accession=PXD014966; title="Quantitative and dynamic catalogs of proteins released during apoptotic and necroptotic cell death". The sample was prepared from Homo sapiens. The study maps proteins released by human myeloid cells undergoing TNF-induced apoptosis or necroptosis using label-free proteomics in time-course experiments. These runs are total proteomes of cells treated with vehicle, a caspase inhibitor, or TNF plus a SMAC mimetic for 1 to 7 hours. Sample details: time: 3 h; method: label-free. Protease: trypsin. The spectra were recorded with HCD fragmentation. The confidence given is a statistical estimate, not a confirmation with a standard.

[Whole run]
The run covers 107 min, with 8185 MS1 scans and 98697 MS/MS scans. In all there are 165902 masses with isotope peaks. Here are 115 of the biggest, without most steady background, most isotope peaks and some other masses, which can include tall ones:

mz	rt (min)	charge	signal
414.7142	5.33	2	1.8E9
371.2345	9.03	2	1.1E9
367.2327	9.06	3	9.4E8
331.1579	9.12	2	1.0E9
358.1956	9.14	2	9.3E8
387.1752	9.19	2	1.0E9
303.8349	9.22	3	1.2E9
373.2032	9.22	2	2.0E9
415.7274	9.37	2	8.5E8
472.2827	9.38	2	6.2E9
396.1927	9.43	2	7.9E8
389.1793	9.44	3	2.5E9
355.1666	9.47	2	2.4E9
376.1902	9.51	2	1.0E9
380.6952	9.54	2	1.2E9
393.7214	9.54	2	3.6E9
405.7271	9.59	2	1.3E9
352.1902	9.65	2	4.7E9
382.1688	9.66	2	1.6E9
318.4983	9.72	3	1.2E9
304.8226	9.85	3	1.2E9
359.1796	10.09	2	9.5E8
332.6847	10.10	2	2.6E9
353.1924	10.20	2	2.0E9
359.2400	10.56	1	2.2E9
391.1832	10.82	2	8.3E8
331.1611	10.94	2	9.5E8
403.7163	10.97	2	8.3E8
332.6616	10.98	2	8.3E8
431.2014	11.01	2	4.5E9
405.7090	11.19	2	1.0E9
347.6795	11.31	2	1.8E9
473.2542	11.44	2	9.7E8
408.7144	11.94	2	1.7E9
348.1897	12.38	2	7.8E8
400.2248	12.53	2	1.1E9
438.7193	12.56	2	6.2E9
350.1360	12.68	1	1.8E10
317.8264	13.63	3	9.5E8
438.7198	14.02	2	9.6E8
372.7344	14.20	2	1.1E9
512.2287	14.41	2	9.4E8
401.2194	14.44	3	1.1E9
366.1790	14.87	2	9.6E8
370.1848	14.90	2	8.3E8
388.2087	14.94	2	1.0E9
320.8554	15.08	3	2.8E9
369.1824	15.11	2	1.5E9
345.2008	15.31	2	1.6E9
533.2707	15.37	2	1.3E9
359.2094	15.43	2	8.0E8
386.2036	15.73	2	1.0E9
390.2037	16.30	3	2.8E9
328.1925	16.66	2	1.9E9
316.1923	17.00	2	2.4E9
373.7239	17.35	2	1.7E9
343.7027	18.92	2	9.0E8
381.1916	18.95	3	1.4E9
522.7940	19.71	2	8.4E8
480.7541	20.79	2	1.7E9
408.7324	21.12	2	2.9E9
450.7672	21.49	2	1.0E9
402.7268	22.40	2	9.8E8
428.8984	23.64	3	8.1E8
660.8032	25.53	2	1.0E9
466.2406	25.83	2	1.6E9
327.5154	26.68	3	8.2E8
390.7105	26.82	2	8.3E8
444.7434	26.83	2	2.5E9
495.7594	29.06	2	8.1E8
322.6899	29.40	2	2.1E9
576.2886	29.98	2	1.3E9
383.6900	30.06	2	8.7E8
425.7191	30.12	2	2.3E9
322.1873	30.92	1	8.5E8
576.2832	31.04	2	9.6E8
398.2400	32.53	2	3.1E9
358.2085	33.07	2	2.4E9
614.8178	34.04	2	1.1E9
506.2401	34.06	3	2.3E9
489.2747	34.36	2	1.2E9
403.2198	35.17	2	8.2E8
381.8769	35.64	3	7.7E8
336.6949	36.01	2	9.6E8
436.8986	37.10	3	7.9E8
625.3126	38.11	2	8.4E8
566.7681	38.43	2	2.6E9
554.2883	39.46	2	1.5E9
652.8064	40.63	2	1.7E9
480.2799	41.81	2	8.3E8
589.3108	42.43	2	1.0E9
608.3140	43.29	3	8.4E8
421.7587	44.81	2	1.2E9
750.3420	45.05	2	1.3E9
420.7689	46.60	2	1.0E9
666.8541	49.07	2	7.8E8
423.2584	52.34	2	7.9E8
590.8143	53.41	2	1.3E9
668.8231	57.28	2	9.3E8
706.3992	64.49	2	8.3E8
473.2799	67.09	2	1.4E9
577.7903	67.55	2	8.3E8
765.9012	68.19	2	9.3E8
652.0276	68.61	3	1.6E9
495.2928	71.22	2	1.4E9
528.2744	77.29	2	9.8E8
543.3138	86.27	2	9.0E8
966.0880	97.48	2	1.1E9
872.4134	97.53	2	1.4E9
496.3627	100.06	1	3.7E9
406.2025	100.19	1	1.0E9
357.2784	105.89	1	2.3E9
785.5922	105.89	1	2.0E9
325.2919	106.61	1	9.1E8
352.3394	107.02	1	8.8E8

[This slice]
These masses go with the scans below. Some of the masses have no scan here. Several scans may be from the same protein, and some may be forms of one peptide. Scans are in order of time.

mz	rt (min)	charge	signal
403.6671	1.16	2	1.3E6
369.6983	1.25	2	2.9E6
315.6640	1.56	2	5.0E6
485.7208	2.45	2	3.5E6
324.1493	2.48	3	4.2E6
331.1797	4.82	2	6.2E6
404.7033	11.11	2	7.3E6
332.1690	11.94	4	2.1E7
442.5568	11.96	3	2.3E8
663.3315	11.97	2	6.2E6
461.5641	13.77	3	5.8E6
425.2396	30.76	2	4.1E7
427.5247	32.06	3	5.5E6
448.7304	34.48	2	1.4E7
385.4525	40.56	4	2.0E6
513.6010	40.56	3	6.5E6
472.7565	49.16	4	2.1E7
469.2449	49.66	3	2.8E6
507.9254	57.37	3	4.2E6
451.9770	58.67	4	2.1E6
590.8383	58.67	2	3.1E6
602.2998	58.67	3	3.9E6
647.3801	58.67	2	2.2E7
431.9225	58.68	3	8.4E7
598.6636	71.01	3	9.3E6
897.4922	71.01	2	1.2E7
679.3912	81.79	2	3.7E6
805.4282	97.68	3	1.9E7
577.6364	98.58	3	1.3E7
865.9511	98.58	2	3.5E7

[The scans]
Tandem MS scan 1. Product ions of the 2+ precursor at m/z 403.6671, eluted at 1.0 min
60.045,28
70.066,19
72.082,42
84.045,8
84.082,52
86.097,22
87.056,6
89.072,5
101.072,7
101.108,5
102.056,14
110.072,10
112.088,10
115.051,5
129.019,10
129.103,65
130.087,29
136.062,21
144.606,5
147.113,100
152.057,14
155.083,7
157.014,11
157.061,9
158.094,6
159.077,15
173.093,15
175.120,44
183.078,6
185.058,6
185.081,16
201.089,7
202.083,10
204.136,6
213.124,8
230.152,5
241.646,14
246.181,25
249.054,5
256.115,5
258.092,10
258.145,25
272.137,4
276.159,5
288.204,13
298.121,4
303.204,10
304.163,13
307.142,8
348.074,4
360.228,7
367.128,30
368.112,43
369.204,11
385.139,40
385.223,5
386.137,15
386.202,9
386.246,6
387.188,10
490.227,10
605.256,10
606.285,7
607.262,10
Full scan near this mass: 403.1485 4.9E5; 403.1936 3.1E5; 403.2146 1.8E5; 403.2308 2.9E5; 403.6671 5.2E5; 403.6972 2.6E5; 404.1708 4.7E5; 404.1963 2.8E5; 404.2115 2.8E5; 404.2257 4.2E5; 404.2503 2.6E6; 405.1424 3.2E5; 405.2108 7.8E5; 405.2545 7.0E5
Rank 1: SNDGEER
Posterior probability: 90%
Source protein: Sister chromatid cohesion protein PDS5 homolog A (PDS5A, Q29RF7)
Fragment ions: y1 175.120, y2 304.163, y4 490.227, y5 605.256, b2 202.083, y1-NH3 158.094, b2-NH3 185.058, a1 60.045, imm E-H2O 84.045, imm N 87.056, imm E 102.056, imm R-NH3 112.088

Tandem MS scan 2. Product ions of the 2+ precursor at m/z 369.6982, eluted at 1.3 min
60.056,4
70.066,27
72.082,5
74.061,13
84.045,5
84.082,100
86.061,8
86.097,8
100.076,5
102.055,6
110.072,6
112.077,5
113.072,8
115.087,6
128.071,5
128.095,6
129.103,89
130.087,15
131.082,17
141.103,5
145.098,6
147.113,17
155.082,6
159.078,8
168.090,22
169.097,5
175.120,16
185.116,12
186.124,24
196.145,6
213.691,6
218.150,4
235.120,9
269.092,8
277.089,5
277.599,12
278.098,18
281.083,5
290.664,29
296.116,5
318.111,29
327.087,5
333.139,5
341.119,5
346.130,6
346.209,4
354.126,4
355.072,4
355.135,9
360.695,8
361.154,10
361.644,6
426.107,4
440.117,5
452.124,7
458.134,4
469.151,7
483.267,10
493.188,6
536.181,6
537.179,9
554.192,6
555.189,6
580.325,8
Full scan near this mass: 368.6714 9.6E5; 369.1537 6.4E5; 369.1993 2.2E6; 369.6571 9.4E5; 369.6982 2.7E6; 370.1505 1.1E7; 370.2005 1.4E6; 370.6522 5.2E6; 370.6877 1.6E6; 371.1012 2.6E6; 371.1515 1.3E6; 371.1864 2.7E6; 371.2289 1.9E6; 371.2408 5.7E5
Rank 1: GTPHQAK
Posterior probability: 80%
Source protein: Sister chromatid cohesion protein PDS5 homolog A (PDS5A, Q29RF7), if the peptide is right
Fragment ions: y1 147.113, y2 218.150, y3 346.209, y4 483.267, y5 580.325, y5 2+ 290.664, b2 159.078, y1-H2O 129.103, y1-NH3 130.087, a2 131.082, precursor-H2O 2+ 360.695, imm P 70.066, imm T 74.061, imm Q-NH3 84.045, imm K-NH3 84.082, imm H 110.072

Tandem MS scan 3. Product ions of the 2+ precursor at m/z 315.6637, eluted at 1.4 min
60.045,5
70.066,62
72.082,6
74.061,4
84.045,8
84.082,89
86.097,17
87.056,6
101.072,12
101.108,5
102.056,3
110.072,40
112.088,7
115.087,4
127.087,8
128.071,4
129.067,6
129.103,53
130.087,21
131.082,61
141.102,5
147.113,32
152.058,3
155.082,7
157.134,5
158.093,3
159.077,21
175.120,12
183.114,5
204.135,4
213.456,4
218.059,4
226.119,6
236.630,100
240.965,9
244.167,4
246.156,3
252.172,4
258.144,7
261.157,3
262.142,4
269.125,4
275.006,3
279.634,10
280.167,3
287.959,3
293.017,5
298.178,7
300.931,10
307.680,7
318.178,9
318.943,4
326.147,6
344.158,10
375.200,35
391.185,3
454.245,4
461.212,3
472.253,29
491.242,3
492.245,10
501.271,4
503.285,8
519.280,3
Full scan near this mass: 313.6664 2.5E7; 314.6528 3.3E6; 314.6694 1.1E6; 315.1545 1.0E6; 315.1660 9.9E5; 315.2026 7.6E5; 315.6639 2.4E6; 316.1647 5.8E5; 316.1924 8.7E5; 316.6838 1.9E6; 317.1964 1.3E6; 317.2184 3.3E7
Rank 1: SAPGGGGK
Posterior probability: 99%
Source protein: LIM and SH3 domain protein 1 (LASP1, Q14847)
Fragment ions: y1 147.113, y2 204.135, y3 261.157, y4 318.178, y5 375.200, y6 472.253, y6 2+ 236.630, b2 159.077, y1-H2O 129.103, y1-NH3 130.087, a1 60.045, a2 131.082, internal PG-CO 127.087, internal PG 155.082, internal APG 226.119, internal PGGG 269.125, internal PGGGG 326.147, imm P 70.066, imm K-NH3 84.082, imm K 101.108

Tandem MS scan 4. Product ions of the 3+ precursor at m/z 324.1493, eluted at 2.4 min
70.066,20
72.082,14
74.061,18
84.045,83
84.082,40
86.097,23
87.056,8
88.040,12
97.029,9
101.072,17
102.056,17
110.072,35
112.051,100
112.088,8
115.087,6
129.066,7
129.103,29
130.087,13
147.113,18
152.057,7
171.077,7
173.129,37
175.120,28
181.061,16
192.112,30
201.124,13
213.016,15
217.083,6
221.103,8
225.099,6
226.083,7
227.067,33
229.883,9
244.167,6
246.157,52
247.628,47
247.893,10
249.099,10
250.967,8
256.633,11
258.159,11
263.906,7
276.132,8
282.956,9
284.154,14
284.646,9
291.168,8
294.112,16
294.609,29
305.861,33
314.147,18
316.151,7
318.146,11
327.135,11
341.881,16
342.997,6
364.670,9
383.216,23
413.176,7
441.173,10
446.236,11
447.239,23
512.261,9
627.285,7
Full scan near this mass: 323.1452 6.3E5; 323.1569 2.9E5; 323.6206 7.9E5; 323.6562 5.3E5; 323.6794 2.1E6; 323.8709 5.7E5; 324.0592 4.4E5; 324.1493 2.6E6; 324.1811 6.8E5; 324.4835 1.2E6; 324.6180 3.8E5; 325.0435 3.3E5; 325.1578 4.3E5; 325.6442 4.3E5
Rank 1: QNTDEHAR
Posterior probability: 99%
Source protein: Dolichyl-diphosphooligosaccharide--protein glycosyltransferase subunit STT3B (STT3B, Q8TCJ2)
Fragment ions: y1 175.120, y2 246.157, y3 383.216, y3 2+ 192.112, y4 512.261, y4 2+ 256.633, y5 627.285, y5 2+ 314.147, y6 2+ 364.670, y4-H2O 2+ 247.628, y7-NH3 2+ 413.176, b2-H2O 225.099, b2-NH3 226.083, b4-H2O 441.173, a1 101.072, precursor-H2O 3+ 318.146, imm T 74.061, imm E-H2O 84.045, imm N 87.056, imm D 88.040, imm E 102.056, imm H 110.072, imm R-NH3 112.088

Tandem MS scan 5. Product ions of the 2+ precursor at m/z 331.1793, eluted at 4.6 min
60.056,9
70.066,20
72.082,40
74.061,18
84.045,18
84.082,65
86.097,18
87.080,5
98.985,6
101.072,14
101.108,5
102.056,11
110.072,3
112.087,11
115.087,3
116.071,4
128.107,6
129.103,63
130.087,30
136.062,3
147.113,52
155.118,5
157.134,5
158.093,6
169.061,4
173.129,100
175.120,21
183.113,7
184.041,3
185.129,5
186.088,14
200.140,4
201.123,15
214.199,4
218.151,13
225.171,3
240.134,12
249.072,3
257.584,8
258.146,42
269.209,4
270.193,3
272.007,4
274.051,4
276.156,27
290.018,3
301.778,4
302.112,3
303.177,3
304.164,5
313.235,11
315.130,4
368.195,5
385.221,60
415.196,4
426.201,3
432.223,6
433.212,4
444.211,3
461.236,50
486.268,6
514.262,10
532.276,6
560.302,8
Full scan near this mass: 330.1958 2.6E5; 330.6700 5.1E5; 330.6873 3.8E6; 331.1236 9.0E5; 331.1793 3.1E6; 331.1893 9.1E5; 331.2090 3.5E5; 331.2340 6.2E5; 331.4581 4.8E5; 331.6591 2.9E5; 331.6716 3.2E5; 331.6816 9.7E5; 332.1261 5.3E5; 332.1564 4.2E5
Rank 1: SLGEGAK
Posterior probability: 70%
Source protein: Rootletin (CROCC, Q5TZA2), if the peptide is right
Fragment ions: y1 147.113, y2 218.151, y5 461.236, b2 201.123, b3 258.146, b5 444.211, y1-H2O 129.103, y1-NH3 130.087, y2-H2O 200.140, b2-H2O 183.113, b3-H2O 240.134, b5-H2O 426.201, a2 173.129, internal GEGA 315.130, imm E-H2O 84.045, imm K-NH3 84.082, imm L/I 86.097, imm K 101.108, imm E 102.056

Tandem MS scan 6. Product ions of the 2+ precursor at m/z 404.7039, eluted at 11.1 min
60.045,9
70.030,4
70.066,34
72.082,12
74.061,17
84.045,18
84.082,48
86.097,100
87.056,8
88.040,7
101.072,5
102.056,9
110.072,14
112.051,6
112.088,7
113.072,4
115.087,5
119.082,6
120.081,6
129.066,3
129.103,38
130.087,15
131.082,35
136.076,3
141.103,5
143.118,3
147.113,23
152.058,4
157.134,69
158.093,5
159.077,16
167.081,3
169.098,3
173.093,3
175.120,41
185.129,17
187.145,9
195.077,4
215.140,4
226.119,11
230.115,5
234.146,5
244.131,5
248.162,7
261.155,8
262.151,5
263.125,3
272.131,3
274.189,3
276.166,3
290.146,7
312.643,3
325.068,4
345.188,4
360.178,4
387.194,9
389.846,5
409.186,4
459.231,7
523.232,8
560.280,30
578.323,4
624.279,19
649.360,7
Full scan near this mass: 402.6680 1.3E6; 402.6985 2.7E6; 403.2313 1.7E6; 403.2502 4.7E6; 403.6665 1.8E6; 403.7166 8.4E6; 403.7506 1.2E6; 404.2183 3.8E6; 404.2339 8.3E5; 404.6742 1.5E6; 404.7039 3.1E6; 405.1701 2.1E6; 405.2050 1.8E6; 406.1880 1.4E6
Rank 1: ALTNM(+15.99)SR
Posterior probability: 98%
Source protein: Polymerase delta-interacting protein 3 (POLDIP3, Q9BY77)
Fragment ions: y1 175.120, y2 262.151, y3 409.186, y4 523.232, y5 624.279, y5 2+ 312.643, b2 185.129, y1-NH3 158.093, y3-CH4SO 345.188, y4-CH4SO 459.231, y5-CH4SO 560.280, y6-H2O 2+ 360.178, a2 157.134, imm S 60.045, imm T 74.061, imm L/I 86.097, imm N 87.056, imm R-NH3 112.088

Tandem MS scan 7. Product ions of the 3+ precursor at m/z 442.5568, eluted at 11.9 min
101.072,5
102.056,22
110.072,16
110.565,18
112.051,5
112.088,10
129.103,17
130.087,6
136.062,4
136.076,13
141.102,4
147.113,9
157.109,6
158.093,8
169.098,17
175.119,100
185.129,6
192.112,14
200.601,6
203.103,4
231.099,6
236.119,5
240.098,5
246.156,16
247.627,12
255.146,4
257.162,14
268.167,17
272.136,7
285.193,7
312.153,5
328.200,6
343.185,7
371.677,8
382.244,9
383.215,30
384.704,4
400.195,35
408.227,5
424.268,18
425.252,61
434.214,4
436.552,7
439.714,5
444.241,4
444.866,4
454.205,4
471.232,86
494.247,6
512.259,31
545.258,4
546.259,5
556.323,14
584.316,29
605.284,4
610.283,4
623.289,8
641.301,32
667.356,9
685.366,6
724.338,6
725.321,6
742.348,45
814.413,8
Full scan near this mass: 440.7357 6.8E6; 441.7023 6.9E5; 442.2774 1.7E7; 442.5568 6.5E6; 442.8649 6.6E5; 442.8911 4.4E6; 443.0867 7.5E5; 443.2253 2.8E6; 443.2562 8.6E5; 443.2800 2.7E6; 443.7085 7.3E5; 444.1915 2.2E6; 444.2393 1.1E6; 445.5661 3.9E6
Rank 1: RDQALTEEHAR
Posterior probability: 99%
Source protein: Alpha-actinin-1 (ACTN1, P12814)
Fragment ions: y1 175.119, y2 246.156, y3 383.215, y3 2+ 192.112, y4 512.259, y5 641.301, y6 742.348, y6 2+ 371.677, b2 272.136, b3 400.195, b3 2+ 200.601, b4 471.232, b4 2+ 236.119, b5 584.316, b6 685.366, b6 2+ 343.185, b7 814.413, y1-H2O 157.109, y1-NH3 158.093, y4-H2O 494.247, y4-H2O 2+ 247.627, y5-H2O 623.289, y6-H2O 724.338, y6-NH3 725.321, b4-NH3 454.205, b6-H2O 667.356, a5 556.323, precursor-H2O 3+ 436.552, internal AL 185.129, internal TE-CO 203.103, internal TE 231.099, imm Q 101.072, imm E 102.056, imm H 110.072, imm R-NH3 112.088

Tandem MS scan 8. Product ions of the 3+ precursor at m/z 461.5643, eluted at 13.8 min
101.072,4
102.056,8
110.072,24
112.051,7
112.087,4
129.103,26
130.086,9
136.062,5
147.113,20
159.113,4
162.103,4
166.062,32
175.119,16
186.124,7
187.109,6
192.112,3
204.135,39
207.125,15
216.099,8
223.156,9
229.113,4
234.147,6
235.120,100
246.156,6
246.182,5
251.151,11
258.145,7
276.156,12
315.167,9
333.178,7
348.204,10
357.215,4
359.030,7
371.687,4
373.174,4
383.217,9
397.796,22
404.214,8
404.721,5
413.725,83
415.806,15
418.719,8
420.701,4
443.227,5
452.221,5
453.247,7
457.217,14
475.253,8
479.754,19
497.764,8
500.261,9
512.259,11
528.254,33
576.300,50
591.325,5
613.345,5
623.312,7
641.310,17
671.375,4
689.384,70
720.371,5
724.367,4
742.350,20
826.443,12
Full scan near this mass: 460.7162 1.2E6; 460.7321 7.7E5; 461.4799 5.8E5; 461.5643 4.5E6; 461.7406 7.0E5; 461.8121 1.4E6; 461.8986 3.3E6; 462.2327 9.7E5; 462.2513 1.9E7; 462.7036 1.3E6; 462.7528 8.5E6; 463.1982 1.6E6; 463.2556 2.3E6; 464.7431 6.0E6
Rank 1: (+57.02)-RDQALTEEHAR
Posterior probability: 45%
Lower-ranked matches: RD(+57.02)QALTEEHAR (confidence 15%)
Source protein: Alpha-actinin-1 (ACTN1, P12814), if the peptide is right
Fragment ions, assuming the first: y1 175.119, y2 246.156, y3 383.217, y3 2+ 192.112, y4 512.259, y6 742.350, b3 457.217, b3 2+ 229.113, b4 528.254, a4 500.261, imm Q 101.072, imm E 102.056, imm H 110.072, imm R-NH3 112.087

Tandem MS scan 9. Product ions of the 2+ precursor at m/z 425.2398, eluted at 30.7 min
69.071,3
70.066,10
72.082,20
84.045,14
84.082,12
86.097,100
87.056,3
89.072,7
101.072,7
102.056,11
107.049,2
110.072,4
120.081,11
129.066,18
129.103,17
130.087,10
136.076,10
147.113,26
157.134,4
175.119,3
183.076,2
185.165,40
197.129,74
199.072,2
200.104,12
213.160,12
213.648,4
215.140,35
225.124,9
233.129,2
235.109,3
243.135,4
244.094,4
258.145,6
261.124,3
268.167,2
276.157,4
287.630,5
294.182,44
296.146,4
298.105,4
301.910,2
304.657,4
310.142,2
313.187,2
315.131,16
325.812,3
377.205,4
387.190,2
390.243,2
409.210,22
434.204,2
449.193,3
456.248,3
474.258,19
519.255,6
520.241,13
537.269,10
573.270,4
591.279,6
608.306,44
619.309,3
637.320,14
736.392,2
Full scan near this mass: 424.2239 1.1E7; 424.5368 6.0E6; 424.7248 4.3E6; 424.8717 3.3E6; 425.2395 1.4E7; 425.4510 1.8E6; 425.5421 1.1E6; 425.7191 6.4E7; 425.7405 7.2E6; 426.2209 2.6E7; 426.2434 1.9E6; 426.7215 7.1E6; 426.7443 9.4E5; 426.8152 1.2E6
Rank 1: IVYPTEK
Posterior probability: 95%
Source protein: LIM and SH3 domain protein 1 (LASP1, Q14847)
Fragment ions: y1 147.113, y2 276.157, y3 377.205, y4 474.258, y5 637.320, y6 736.392, b2 213.160, y1-H2O 129.103, y1-NH3 130.087, y2-H2O 258.145, y4-H2O 456.248, y5-H2O 619.309, a2 185.165, imm P 70.066, imm V 72.082, imm E-H2O 84.045, imm K-NH3 84.082, imm L/I 86.097, imm E 102.056, imm Y 136.076

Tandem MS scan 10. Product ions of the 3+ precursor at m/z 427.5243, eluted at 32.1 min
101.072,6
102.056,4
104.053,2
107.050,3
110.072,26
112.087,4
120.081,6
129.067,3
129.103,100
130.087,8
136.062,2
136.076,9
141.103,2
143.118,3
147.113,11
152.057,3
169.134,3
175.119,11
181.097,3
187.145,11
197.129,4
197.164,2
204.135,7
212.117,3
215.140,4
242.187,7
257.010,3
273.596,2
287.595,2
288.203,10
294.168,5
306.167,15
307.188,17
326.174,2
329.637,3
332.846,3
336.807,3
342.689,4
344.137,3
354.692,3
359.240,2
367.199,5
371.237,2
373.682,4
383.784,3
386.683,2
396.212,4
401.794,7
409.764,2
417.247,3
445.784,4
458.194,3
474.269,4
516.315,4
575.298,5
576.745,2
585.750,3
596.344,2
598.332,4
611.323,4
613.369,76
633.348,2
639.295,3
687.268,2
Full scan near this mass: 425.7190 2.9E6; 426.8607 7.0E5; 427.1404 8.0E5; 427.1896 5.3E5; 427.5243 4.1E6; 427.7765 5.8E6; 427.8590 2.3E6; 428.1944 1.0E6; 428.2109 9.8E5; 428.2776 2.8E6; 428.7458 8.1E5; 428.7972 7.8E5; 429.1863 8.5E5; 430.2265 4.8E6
Rank 1: HRPELIDYGK with an iron(III) ion in place of three protons (+52.911 Da); the site is not settled
Posterior probability: 30%
Source protein: Alpha-actinin-1 (ACTN1, P12814), if the peptide is right
Fragment ions: y1 147.113, y2 204.135, y3 367.199, b2 294.168, y1-H2O 129.103, y1-NH3 130.087, imm H 110.072, imm R-NH3 112.087, imm Y 136.076

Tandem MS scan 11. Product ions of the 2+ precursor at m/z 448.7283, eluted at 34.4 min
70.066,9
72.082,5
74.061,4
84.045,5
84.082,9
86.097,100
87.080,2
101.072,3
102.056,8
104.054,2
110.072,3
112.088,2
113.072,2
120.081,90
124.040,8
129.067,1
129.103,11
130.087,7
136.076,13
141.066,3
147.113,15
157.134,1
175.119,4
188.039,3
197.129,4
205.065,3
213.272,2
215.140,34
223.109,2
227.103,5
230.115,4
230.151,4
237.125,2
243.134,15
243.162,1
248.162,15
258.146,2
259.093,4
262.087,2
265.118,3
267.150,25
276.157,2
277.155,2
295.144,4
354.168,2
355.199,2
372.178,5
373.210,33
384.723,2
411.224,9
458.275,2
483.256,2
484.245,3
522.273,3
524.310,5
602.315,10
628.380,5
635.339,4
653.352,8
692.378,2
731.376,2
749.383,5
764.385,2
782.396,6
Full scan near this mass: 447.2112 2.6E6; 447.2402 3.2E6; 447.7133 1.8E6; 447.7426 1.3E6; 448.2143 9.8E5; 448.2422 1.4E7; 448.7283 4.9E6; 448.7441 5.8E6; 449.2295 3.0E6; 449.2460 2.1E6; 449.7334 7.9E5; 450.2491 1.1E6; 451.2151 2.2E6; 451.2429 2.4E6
Rank 1: FFTQPEK
Posterior probability: 99%
Source protein: Sister chromatid cohesion protein PDS5 homolog A (PDS5A, Q29RF7)
Fragment ions: y1 147.113, y2 276.157, y3 373.210, y5 602.315, y6 749.383, b2 295.144, y1-H2O 129.103, y1-NH3 130.087, y2-H2O 258.146, y3-H2O 355.199, y4-H2O 483.256, y4-NH3 484.245, y6-H2O 731.376, a2 267.150, imm P 70.066, imm T 74.061, imm E-H2O 84.045, imm K-NH3 84.082, imm Q 101.072, imm E 102.056, imm F 120.081
Probable second peptide in the scan: LEELYTK (2+, m/z 448.24): b2 243.134, y2 248.162, b3 372.178, y3 411.224, y4 524.310, y5 653.352, y6 782.396

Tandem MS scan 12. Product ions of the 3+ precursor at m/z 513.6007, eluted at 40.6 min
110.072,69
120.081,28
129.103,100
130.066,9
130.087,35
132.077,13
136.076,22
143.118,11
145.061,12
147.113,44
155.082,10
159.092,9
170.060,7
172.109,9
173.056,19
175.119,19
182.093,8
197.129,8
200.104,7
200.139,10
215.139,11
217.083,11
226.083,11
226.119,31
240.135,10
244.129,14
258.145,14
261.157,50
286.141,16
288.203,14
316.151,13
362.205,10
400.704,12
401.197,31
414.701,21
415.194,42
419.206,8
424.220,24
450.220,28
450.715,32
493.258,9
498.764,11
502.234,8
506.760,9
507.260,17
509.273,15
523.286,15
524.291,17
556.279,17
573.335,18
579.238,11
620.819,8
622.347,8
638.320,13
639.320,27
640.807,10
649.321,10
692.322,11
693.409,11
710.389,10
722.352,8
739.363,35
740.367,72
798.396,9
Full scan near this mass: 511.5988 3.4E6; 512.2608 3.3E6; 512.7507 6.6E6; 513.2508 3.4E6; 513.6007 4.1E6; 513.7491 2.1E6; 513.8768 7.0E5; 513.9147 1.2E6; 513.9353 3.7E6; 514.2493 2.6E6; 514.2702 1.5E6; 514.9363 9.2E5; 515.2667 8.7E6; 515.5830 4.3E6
Rank 1: QAVHC(+57.02)IHAIFTNK
Posterior probability: 99%
Source protein: Sister chromatid cohesion protein PDS5 homolog A (PDS5A, Q29RF7)
Fragment ions: y1 147.113, y2 261.157, y3 362.205, y4 509.273, y10 2+ 620.819, b2 200.104, y1-H2O 129.103, y1-NH3 130.087, y2-NH3 244.129, b2-H2O 182.093, b4-NH3 419.206, b5-NH3 579.238, b6-NH3 692.322, b7-H2O 2+ 414.701, b7-NH3 2+ 415.194, b8-H2O 2+ 450.220, b8-NH3 2+ 450.715, b9-H2O 2+ 506.760, b9-NH3 2+ 507.260, a2 172.109, imm H 110.072, imm F 120.081
Probable second peptide in the scan: DGLTDVYNK (2+, m/z 512.75): b2 173.056, b3 286.141, y3 424.220, y4 523.286, y5 638.320, y6 739.363

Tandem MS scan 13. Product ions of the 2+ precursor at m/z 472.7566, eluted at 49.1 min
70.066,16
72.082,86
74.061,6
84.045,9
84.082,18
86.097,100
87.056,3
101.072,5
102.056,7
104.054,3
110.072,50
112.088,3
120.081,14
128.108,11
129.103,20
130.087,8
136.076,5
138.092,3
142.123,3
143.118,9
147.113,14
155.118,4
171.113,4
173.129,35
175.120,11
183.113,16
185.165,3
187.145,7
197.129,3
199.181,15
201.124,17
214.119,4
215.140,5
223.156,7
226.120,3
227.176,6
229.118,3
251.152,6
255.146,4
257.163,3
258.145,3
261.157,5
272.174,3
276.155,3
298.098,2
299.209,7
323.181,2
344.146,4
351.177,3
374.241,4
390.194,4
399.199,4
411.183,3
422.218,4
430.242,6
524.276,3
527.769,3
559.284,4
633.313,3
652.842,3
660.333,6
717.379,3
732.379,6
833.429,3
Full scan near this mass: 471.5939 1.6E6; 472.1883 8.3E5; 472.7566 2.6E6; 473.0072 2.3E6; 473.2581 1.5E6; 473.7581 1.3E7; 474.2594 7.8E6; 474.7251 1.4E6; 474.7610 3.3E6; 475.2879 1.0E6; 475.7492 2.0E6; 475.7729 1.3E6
Rank 1: TKPEDGGLK
Posterior probability: 25%
Source protein: DDB1- and CUL4-associated factor 1 (DCAF1, Q9Y4B6), if the peptide is right
Fragment ions: y1 147.113, y4 374.241, y1-H2O 129.103, y1-NH3 130.087, a1 74.061, a3 299.209, imm P 70.066, imm E-H2O 84.045, imm K-NH3 84.082, imm L/I 86.097, imm E 102.056

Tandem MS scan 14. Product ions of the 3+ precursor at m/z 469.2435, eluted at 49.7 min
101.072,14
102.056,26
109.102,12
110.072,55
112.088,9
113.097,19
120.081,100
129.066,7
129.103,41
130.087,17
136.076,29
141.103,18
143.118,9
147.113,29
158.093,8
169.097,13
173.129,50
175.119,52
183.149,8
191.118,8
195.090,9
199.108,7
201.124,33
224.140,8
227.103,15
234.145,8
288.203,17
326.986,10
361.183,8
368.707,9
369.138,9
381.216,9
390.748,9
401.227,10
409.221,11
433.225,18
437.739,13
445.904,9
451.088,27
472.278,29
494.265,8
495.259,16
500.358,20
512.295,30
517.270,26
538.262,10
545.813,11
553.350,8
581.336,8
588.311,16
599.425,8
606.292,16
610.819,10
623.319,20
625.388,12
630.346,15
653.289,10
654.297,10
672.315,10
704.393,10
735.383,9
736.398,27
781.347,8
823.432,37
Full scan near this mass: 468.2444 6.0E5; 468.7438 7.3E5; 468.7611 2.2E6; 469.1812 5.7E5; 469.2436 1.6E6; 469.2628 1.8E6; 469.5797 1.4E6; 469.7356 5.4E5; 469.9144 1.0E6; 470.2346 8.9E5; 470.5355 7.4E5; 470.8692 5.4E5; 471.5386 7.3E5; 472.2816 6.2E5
Rank 1: HGTLEDQLSHLR
Posterior probability: 99%
Source protein: Alpha-actinin-1 (ACTN1, P12814)
Fragment ions: y1 175.119, y2 288.203, y4 512.295, y5 625.388, b2 195.090, b4 409.221, b5 538.262, b6 653.289, b7 781.347, y1-NH3 158.093, y6-NH3 2+ 368.707, imm Q 101.072, imm E 102.056, imm H 110.072, imm R-NH3 112.088

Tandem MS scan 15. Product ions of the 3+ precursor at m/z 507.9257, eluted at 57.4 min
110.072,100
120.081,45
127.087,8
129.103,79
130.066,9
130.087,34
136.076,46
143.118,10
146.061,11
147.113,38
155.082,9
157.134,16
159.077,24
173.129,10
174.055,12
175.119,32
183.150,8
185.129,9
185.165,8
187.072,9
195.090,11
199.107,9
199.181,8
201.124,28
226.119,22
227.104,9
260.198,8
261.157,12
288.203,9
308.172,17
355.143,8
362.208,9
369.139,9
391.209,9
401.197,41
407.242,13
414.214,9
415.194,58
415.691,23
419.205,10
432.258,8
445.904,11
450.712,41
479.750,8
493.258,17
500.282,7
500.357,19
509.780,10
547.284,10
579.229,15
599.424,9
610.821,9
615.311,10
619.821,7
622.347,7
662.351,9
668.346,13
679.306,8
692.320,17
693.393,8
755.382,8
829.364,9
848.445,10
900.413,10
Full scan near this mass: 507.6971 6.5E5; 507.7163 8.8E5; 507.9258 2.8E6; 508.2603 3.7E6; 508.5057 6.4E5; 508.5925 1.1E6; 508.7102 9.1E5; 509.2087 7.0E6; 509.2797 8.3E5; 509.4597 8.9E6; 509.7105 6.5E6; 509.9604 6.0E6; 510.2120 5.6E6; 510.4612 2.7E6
Relative to scan 12, the neutral mass is about 17.02 Da lighter. Recurring here: scan 12's y1, y2 and y3.
Rank 1: (-17.03)-QAVHC(+57.02)IHAIFTNK
Posterior probability: 99%
Source protein: Sister chromatid cohesion protein PDS5 homolog A (PDS5A, Q29RF7)
Fragment ions: y1 147.113, y2 261.157, y3 362.208, y5 622.347, y6 693.393, y10 3+ 414.214, b4 419.205, b5 579.229, b6 692.320, b7 829.364, b7 2+ 415.194, b8 900.413, b8 2+ 450.712, y1-H2O 129.103, y1-NH3 130.087, b4-H2O 401.197, a2 155.082, a4 391.209, internal AI-CO 157.134, internal AI 185.129, internal AVH 308.172, imm H 110.072, imm F 120.081

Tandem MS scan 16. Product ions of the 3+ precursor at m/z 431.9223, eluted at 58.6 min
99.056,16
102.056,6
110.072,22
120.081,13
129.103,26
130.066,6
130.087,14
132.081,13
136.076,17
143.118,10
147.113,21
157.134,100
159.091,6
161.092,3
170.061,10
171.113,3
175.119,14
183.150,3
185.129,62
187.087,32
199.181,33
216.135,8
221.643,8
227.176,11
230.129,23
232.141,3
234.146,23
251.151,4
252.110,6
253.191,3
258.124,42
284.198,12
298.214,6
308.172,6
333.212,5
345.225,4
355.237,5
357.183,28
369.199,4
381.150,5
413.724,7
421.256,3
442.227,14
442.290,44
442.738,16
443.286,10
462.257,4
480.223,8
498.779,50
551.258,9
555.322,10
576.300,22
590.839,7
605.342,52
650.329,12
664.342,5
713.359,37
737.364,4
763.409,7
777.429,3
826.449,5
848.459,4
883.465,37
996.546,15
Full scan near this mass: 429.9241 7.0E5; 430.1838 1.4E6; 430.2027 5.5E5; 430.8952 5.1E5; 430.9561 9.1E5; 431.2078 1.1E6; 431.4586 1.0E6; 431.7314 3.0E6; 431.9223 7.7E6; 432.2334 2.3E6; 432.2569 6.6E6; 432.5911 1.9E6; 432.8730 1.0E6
Rank 1: LAILGIHNEVSK
Posterior probability: 99%
Source protein: Alpha-actinin-1 (ACTN1, P12814)
Fragment ions: y1 147.113, y2 234.146, y3 333.212, y4 462.257, y5 576.300, y6 713.359, y6 2+ 357.183, y7 826.449, y7 2+ 413.724, y8 883.465, y9 996.546, y9 2+ 498.779, y10 2+ 555.322, y11 2+ 590.839, b2 185.129, b3 298.214, y1-H2O 129.103, y1-NH3 130.087, y2-H2O 216.135, a2 157.134, internal LG-CO 143.118, internal LG 171.113, internal IL-CO 199.181, internal IL 227.176, internal IH 251.151, internal HN 252.110, internal ILG 284.198, internal GIH 308.172, internal AILG 355.237, internal HNE 381.150, internal LGIH 421.256, internal HNEV 480.223, imm E 102.056, imm H 110.072

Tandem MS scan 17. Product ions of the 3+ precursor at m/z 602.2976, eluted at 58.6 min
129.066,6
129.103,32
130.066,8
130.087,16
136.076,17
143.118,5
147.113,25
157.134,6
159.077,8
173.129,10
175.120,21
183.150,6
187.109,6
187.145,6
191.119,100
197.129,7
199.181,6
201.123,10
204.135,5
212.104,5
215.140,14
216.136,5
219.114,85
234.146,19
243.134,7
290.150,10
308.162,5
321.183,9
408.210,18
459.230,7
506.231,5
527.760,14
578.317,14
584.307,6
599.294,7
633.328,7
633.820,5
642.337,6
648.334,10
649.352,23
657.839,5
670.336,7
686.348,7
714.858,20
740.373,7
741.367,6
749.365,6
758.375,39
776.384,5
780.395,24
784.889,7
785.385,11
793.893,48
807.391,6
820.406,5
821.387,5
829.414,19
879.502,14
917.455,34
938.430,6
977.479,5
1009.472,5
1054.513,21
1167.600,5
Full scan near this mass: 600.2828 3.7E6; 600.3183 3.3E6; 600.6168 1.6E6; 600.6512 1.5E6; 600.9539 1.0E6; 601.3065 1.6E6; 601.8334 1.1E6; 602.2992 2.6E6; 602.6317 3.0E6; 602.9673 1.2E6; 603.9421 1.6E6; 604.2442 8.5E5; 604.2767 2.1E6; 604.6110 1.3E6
Rank 1: FAASGGFLHHMAGLSSSK
Posterior probability: 99%
Source protein: Polymerase delta-interacting protein 3 (POLDIP3, Q9BY77)
Fragment ions: y1 147.113, y2 234.146, y4 408.210, y6 578.317, y7 649.352, y8 780.395, y9 917.455, y9 2+ 459.230, y10 1054.513, y10 2+ 527.760, y11 1167.600, y11 2+ 584.307, y12 2+ 657.839, y13 2+ 686.348, y14 2+ 714.858, y15 2+ 758.375, y16 2+ 793.893, y17 2+ 829.414, b2 219.114, b3 290.150, y1-H2O 129.103, y1-NH3 130.087, y2-H2O 216.136, y15-H2O 2+ 749.365, y16-H2O 2+ 784.889, y16-NH3 2+ 785.385, y17-H2O 2+ 820.406, a2 191.119, internal AG 129.066, internal AS 159.077, internal LS-CO 173.129, internal LS 201.123

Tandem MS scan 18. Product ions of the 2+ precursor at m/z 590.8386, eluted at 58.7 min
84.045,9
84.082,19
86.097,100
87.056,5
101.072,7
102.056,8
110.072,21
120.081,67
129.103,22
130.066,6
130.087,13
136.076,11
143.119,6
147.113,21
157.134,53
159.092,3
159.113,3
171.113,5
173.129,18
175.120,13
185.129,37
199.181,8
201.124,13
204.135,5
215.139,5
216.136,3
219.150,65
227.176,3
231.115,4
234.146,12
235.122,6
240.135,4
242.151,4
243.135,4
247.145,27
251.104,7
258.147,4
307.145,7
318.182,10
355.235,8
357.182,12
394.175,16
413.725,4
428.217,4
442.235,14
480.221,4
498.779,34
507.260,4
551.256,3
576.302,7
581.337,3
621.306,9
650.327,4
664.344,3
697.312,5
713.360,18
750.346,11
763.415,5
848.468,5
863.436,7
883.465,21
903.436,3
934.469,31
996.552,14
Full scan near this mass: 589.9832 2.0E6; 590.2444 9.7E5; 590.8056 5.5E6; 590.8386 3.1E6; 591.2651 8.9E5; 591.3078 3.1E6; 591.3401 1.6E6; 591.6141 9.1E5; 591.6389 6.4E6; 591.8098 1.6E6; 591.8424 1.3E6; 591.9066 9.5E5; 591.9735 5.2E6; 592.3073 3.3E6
Relative to scan 16, this peptide measures about 113.08 Da lighter. The two peak together, so the shorter may have broken off the longer in the ion source. The peaks in common include that scan's y2, y5, y6, y6 2+, y7 2+, y8, y9 and y9 2+. Moved by the same mass: that scan's b3 to 185.129 (b2 here).
Rank 1: AILGIHNEVSK
Posterior probability: 99%
Source protein: Alpha-actinin-1 (ACTN1, P12814)
Fragment ions: y1 147.113, y2 234.146, y5 576.302, y6 713.360, y6 2+ 357.182, y7 2+ 413.725, y8 883.465, y8 2+ 442.235, y9 996.552, y9 2+ 498.779, b2 185.129, b4 355.235, b8 848.468, y1-H2O 129.103, y1-NH3 130.087, y2-H2O 216.136, a2 157.134, internal LG-CO 143.119, internal LG 171.113, internal IL-CO 199.181, internal IL 227.176, internal HNEV 480.221, imm E-H2O 84.045, imm K-NH3 84.082, imm L/I 86.097, imm N 87.056, imm E 102.056, imm H 110.072

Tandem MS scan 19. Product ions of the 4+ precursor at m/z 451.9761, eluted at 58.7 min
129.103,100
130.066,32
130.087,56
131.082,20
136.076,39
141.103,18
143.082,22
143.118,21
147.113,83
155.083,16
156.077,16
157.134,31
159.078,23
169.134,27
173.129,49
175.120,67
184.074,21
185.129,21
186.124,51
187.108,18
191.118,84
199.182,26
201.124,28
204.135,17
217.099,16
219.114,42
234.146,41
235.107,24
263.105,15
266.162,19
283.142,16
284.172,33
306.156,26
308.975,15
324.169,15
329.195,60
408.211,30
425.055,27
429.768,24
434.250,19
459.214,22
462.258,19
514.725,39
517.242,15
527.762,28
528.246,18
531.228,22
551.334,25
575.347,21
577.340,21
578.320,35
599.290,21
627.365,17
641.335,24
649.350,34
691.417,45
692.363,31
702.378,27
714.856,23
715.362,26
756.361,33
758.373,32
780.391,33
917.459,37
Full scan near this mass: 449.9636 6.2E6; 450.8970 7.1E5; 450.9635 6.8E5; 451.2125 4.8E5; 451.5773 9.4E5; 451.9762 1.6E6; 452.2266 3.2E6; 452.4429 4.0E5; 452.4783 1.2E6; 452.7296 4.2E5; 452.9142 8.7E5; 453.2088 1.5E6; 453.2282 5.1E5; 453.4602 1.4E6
The same neutral mass as scan 17, at another charge and at about the same time. The peaks in common include that scan's y4, y6, y7, y8, y9, y10 2+, y14 2+ and y15 2+.
Rank 1: FAASGGFLHHMAGLSSSK
Posterior probability: 99%
Source protein: Polymerase delta-interacting protein 3 (POLDIP3, Q9BY77)
Fragment ions: y1 147.113, y2 234.146, y4 408.211, y6 578.320, y7 649.350, y8 780.391, y9 917.459, y10 2+ 527.762, y14 2+ 714.856, y15 2+ 758.373, b2 219.114, y1-H2O 129.103, y1-NH3 130.087, a2 191.118, y14 2+ isotope 715.362

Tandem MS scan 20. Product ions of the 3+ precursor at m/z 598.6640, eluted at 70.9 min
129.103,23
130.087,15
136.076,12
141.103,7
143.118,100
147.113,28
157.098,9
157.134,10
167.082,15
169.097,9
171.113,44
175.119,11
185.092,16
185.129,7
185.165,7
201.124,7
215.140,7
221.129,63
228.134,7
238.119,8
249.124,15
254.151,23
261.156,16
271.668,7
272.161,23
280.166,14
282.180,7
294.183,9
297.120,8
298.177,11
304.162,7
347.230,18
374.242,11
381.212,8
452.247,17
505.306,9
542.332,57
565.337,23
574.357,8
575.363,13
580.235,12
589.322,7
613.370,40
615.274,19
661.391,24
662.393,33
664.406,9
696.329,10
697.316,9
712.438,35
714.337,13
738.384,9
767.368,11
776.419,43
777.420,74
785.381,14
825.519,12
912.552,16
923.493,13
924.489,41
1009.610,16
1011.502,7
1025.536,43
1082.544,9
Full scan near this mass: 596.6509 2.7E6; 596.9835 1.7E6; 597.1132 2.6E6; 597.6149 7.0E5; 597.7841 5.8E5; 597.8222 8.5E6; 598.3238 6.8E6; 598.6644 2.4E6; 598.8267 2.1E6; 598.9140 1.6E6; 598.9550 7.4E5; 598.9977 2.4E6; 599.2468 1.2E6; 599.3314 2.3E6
Rank 1: QGQETAVAPSLVAPALNK
Posterior probability: 99%
Source protein: Microtubule-associated protein RP/EB family member 1 (MAPRE1, Q15691)
Fragment ions: y1 147.113, y2 261.156, y3 374.242, y5 542.332, y5 2+ 271.668, y6 613.370, y7 712.438, y8 825.519, y9 912.552, y10 1009.610, y10 2+ 505.306, b6 615.274, b7 714.337, b8 785.381, b11 1082.544, y1-H2O 129.103, y1-NH3 130.087, b3-NH3 297.120, b7-H2O 696.329, b7-NH3 697.316, b8-H2O 767.368, internal TAV-H2O 254.151, internal TAV 272.161, internal PSL-H2O 280.166, internal PAL 282.180, internal PSL 298.177, internal PSLVAP 565.337

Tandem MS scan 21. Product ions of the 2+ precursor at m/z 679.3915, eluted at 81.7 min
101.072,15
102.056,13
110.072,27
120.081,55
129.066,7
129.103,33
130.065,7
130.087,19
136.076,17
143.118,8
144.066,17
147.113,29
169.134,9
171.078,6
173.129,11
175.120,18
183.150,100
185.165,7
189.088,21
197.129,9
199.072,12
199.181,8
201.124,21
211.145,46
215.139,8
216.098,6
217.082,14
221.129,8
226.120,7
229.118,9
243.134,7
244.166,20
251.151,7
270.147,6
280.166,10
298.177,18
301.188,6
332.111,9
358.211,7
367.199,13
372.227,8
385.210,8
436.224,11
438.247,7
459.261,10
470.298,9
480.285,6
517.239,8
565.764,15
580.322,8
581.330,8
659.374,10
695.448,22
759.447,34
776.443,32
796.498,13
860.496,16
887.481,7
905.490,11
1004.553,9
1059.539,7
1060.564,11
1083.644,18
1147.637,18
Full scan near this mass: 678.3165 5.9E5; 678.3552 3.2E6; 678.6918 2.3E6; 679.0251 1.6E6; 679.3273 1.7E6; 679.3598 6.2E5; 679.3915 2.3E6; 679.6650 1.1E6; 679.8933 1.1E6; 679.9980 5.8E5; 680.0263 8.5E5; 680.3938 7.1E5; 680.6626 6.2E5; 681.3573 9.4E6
Rank 1: PLSSLTPLIM(+15.99)AAK
Posterior probability: 99%
Source protein: Serine/threonine-protein kinase PAK 2 (PAK2, Q13177)
Fragment ions: y1 147.113, y4 436.224, y7 759.447, y8 860.496, y11 1147.637, b2 211.145, b3 298.177, b4 385.210, y1-H2O 129.103, y1-NH3 130.087, y2-NH3 201.124, y4-CH4SO 372.227, y7-CH4SO 695.448, y8-CH4SO 796.498, y11-CH4SO 1083.644, b3-H2O 280.166, b4-H2O 367.199, b5-H2O 480.285, b6-H2O 581.330, a2 183.150

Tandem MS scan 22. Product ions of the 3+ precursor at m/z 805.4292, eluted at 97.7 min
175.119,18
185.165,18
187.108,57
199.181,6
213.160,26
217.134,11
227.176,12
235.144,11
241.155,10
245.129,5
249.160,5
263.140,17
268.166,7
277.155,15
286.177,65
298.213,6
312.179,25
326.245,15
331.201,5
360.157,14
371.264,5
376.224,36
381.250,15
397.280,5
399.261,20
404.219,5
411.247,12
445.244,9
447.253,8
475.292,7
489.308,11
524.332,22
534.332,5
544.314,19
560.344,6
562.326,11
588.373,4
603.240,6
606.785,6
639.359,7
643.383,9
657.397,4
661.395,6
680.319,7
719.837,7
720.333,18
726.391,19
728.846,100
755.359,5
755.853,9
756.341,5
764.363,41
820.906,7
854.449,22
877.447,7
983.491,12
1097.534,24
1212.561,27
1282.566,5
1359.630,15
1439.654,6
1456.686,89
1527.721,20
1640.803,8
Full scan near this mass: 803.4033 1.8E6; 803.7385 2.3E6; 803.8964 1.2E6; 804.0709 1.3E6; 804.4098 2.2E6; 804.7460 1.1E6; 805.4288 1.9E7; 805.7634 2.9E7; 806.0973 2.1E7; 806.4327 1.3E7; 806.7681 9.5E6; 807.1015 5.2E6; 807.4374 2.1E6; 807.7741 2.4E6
Rank 1: SVVLYVILAPFDNEQSDLVHR
Posterior probability: 99%
Source protein: 26S proteasome non-ATPase regulatory subunit 12 (PSMD12, O00232)
Fragment ions: y1 175.119, y2 312.179, y3 411.247, y4 524.332, y5 639.359, y6 726.391, y7 854.449, y8 983.491, y9 1097.534, y10 1212.561, y10 2+ 606.785, y11 1359.630, y11 2+ 680.319, y12 1456.686, y12 2+ 728.846, y13 1527.721, y13 2+ 764.363, y14 1640.803, y14 2+ 820.906, y15 2+ 877.447, b2 187.108, b3 286.177, b4 399.261, b5 562.326, b6 661.395, y12-NH3 1439.654, y12-H2O 2+ 719.837, y12-NH3 2+ 720.333, y13-H2O 2+ 755.359, y13-NH3 2+ 755.853, b3-H2O 268.166, b4-H2O 381.250, b5-H2O 544.314, b6-H2O 643.383, a4 371.264, a5 534.332, internal VL-CO 185.165, internal IL-CO 199.181, internal VL 213.160, internal PF-CO 217.134, internal IL 227.176, internal YV-CO 235.144, internal PF 245.129, internal LY-CO 249.160, internal YV 263.140, internal LY 277.155, internal ILA 298.213, internal VIL 326.245, internal PFD 360.157, internal VLY 376.224, internal VILA 397.280, internal VVLY 475.292, internal LYVI 489.308, internal PFDNE 603.240

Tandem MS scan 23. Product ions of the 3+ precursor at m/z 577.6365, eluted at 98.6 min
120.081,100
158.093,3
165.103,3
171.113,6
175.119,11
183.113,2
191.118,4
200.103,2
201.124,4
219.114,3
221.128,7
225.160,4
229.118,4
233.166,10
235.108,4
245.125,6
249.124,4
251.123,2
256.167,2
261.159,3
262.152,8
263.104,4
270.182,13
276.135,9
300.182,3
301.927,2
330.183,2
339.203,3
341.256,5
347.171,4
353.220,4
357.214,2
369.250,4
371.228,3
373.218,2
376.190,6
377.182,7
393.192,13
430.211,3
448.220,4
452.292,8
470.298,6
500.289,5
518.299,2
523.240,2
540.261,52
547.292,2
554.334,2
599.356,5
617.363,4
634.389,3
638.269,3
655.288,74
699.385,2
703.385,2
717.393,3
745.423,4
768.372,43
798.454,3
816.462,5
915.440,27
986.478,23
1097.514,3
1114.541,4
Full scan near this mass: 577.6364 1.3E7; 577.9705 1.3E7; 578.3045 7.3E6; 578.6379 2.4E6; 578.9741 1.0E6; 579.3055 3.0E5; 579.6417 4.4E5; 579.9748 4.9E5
Rank 1: LGVVTFQAFIDFMSR
Posterior probability: 99%
Source protein: Alpha-actinin-1 (ACTN1, P12814)
Fragment ions: y1 175.119, y2 262.152, y3 393.192, y4 540.261, y5 655.288, y6 768.372, y7 915.440, y8 986.478, y9 1114.541, b2 171.113, b3 270.182, b4 369.250, b5 470.298, b6 617.363, b7 745.423, b8 816.462, y1-NH3 158.093, y2-NH3 245.125, y4-NH3 523.240, y9-NH3 1097.514, b5-H2O 452.292, b6-H2O 599.356, b8-H2O 798.454, a4 341.256, internal VT-H2O 183.113, internal AF-CO 191.118, internal QA 200.103, internal VT 201.124, internal AF 219.114, internal TF-CO 221.128, internal ID 229.118, internal FI-CO 233.166, internal DF-CO 235.108, internal TF 249.124, internal GVV 256.167, internal FI 261.159, internal DF 263.104, internal FQ 276.135, internal FQA 347.171, internal GVVT 357.214, internal FID 376.190, internal TFQ 377.182, internal TFQA 448.220, imm F 120.081

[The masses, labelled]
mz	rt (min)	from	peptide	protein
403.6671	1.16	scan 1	SNDGEER	PDS5A
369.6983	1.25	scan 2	GTPHQAK (uncertain)	PDS5A, if the peptide is right
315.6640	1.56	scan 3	SAPGGGGK	LASP1
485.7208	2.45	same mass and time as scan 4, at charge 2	QNTDEHAR	STT3B
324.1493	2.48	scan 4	QNTDEHAR	STT3B
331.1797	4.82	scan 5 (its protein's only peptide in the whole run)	SLGEGAK (uncertain)	CROCC, if the peptide is right (rests on one peptide)
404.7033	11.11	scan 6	ALTNM(+15.99)SR	POLDIP3
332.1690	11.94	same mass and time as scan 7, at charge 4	RDQALTEEHAR	ACTN1
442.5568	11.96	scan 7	RDQALTEEHAR	ACTN1
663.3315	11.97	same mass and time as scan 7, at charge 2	RDQALTEEHAR	ACTN1
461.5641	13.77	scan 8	(+57.02)-RDQALTEEHAR (only a guess)	ACTN1, if the peptide is right
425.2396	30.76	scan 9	IVYPTEK	LASP1
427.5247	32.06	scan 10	HRPELIDYGK, carrying an iron(III) ion in place of three protons (+52.911 Da) at an undetermined site (only a guess)	ACTN1, if the peptide is right
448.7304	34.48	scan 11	FFTQPEK	PDS5A
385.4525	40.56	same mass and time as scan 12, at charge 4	QAVHC(+57.02)IHAIFTNK	PDS5A
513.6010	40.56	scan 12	QAVHC(+57.02)IHAIFTNK	PDS5A
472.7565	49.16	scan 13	TKPEDGGLK (only a guess)	DCAF1, if the peptide is right
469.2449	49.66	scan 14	HGTLEDQLSHLR	ACTN1
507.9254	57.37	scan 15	(-17.03)-QAVHC(+57.02)IHAIFTNK	PDS5A
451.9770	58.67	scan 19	FAASGGFLHHMAGLSSSK	POLDIP3
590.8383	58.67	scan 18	AILGIHNEVSK	ACTN1
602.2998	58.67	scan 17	FAASGGFLHHMAGLSSSK	POLDIP3
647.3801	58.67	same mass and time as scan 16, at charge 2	LAILGIHNEVSK	ACTN1
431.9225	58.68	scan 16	LAILGIHNEVSK	ACTN1
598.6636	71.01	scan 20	QGQETAVAPSLVAPALNK	MAPRE1
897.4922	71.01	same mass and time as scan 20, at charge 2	QGQETAVAPSLVAPALNK	MAPRE1
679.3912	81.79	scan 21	PLSSLTPLIM(+15.99)AAK	PAK2
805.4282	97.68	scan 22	SVVLYVILAPFDNEQSDLVHR	PSMD12
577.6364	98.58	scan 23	LGVVTFQAFIDFMSR	ACTN1
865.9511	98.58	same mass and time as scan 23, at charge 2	LGVVTFQAFIDFMSR	ACTN1

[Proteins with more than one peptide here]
- Scans 1, 11, 12 and 15: 3 peptides of Sister chromatid cohesion protein PDS5 homolog A (PDS5A, Q29RF7). These scans cover residues 293-299, 738-750 and 1107-1113 of its 1337 residues. Scan 2 may belong here too.
- Scans 3 and 9: 2 peptides of LIM and SH3 domain protein 1 (LASP1, Q14847). These scans cover residues 11-17 and 198-205 of its 261 residues.
- Scans 6, 17 and 19: 2 peptides of Polymerase delta-interacting protein 3 (POLDIP3, Q9BY77). These scans cover residues 201-218 and 249-255 of its 421 residues.
- Scans 7, 14, 16, 18 and 23: 5 peptides of Alpha-actinin-1 (ACTN1, P12814). These scans cover residues 566-577, 614-624, 661-672 and 804-818 of its 892 residues. Scans 8 and 10 may belong here too.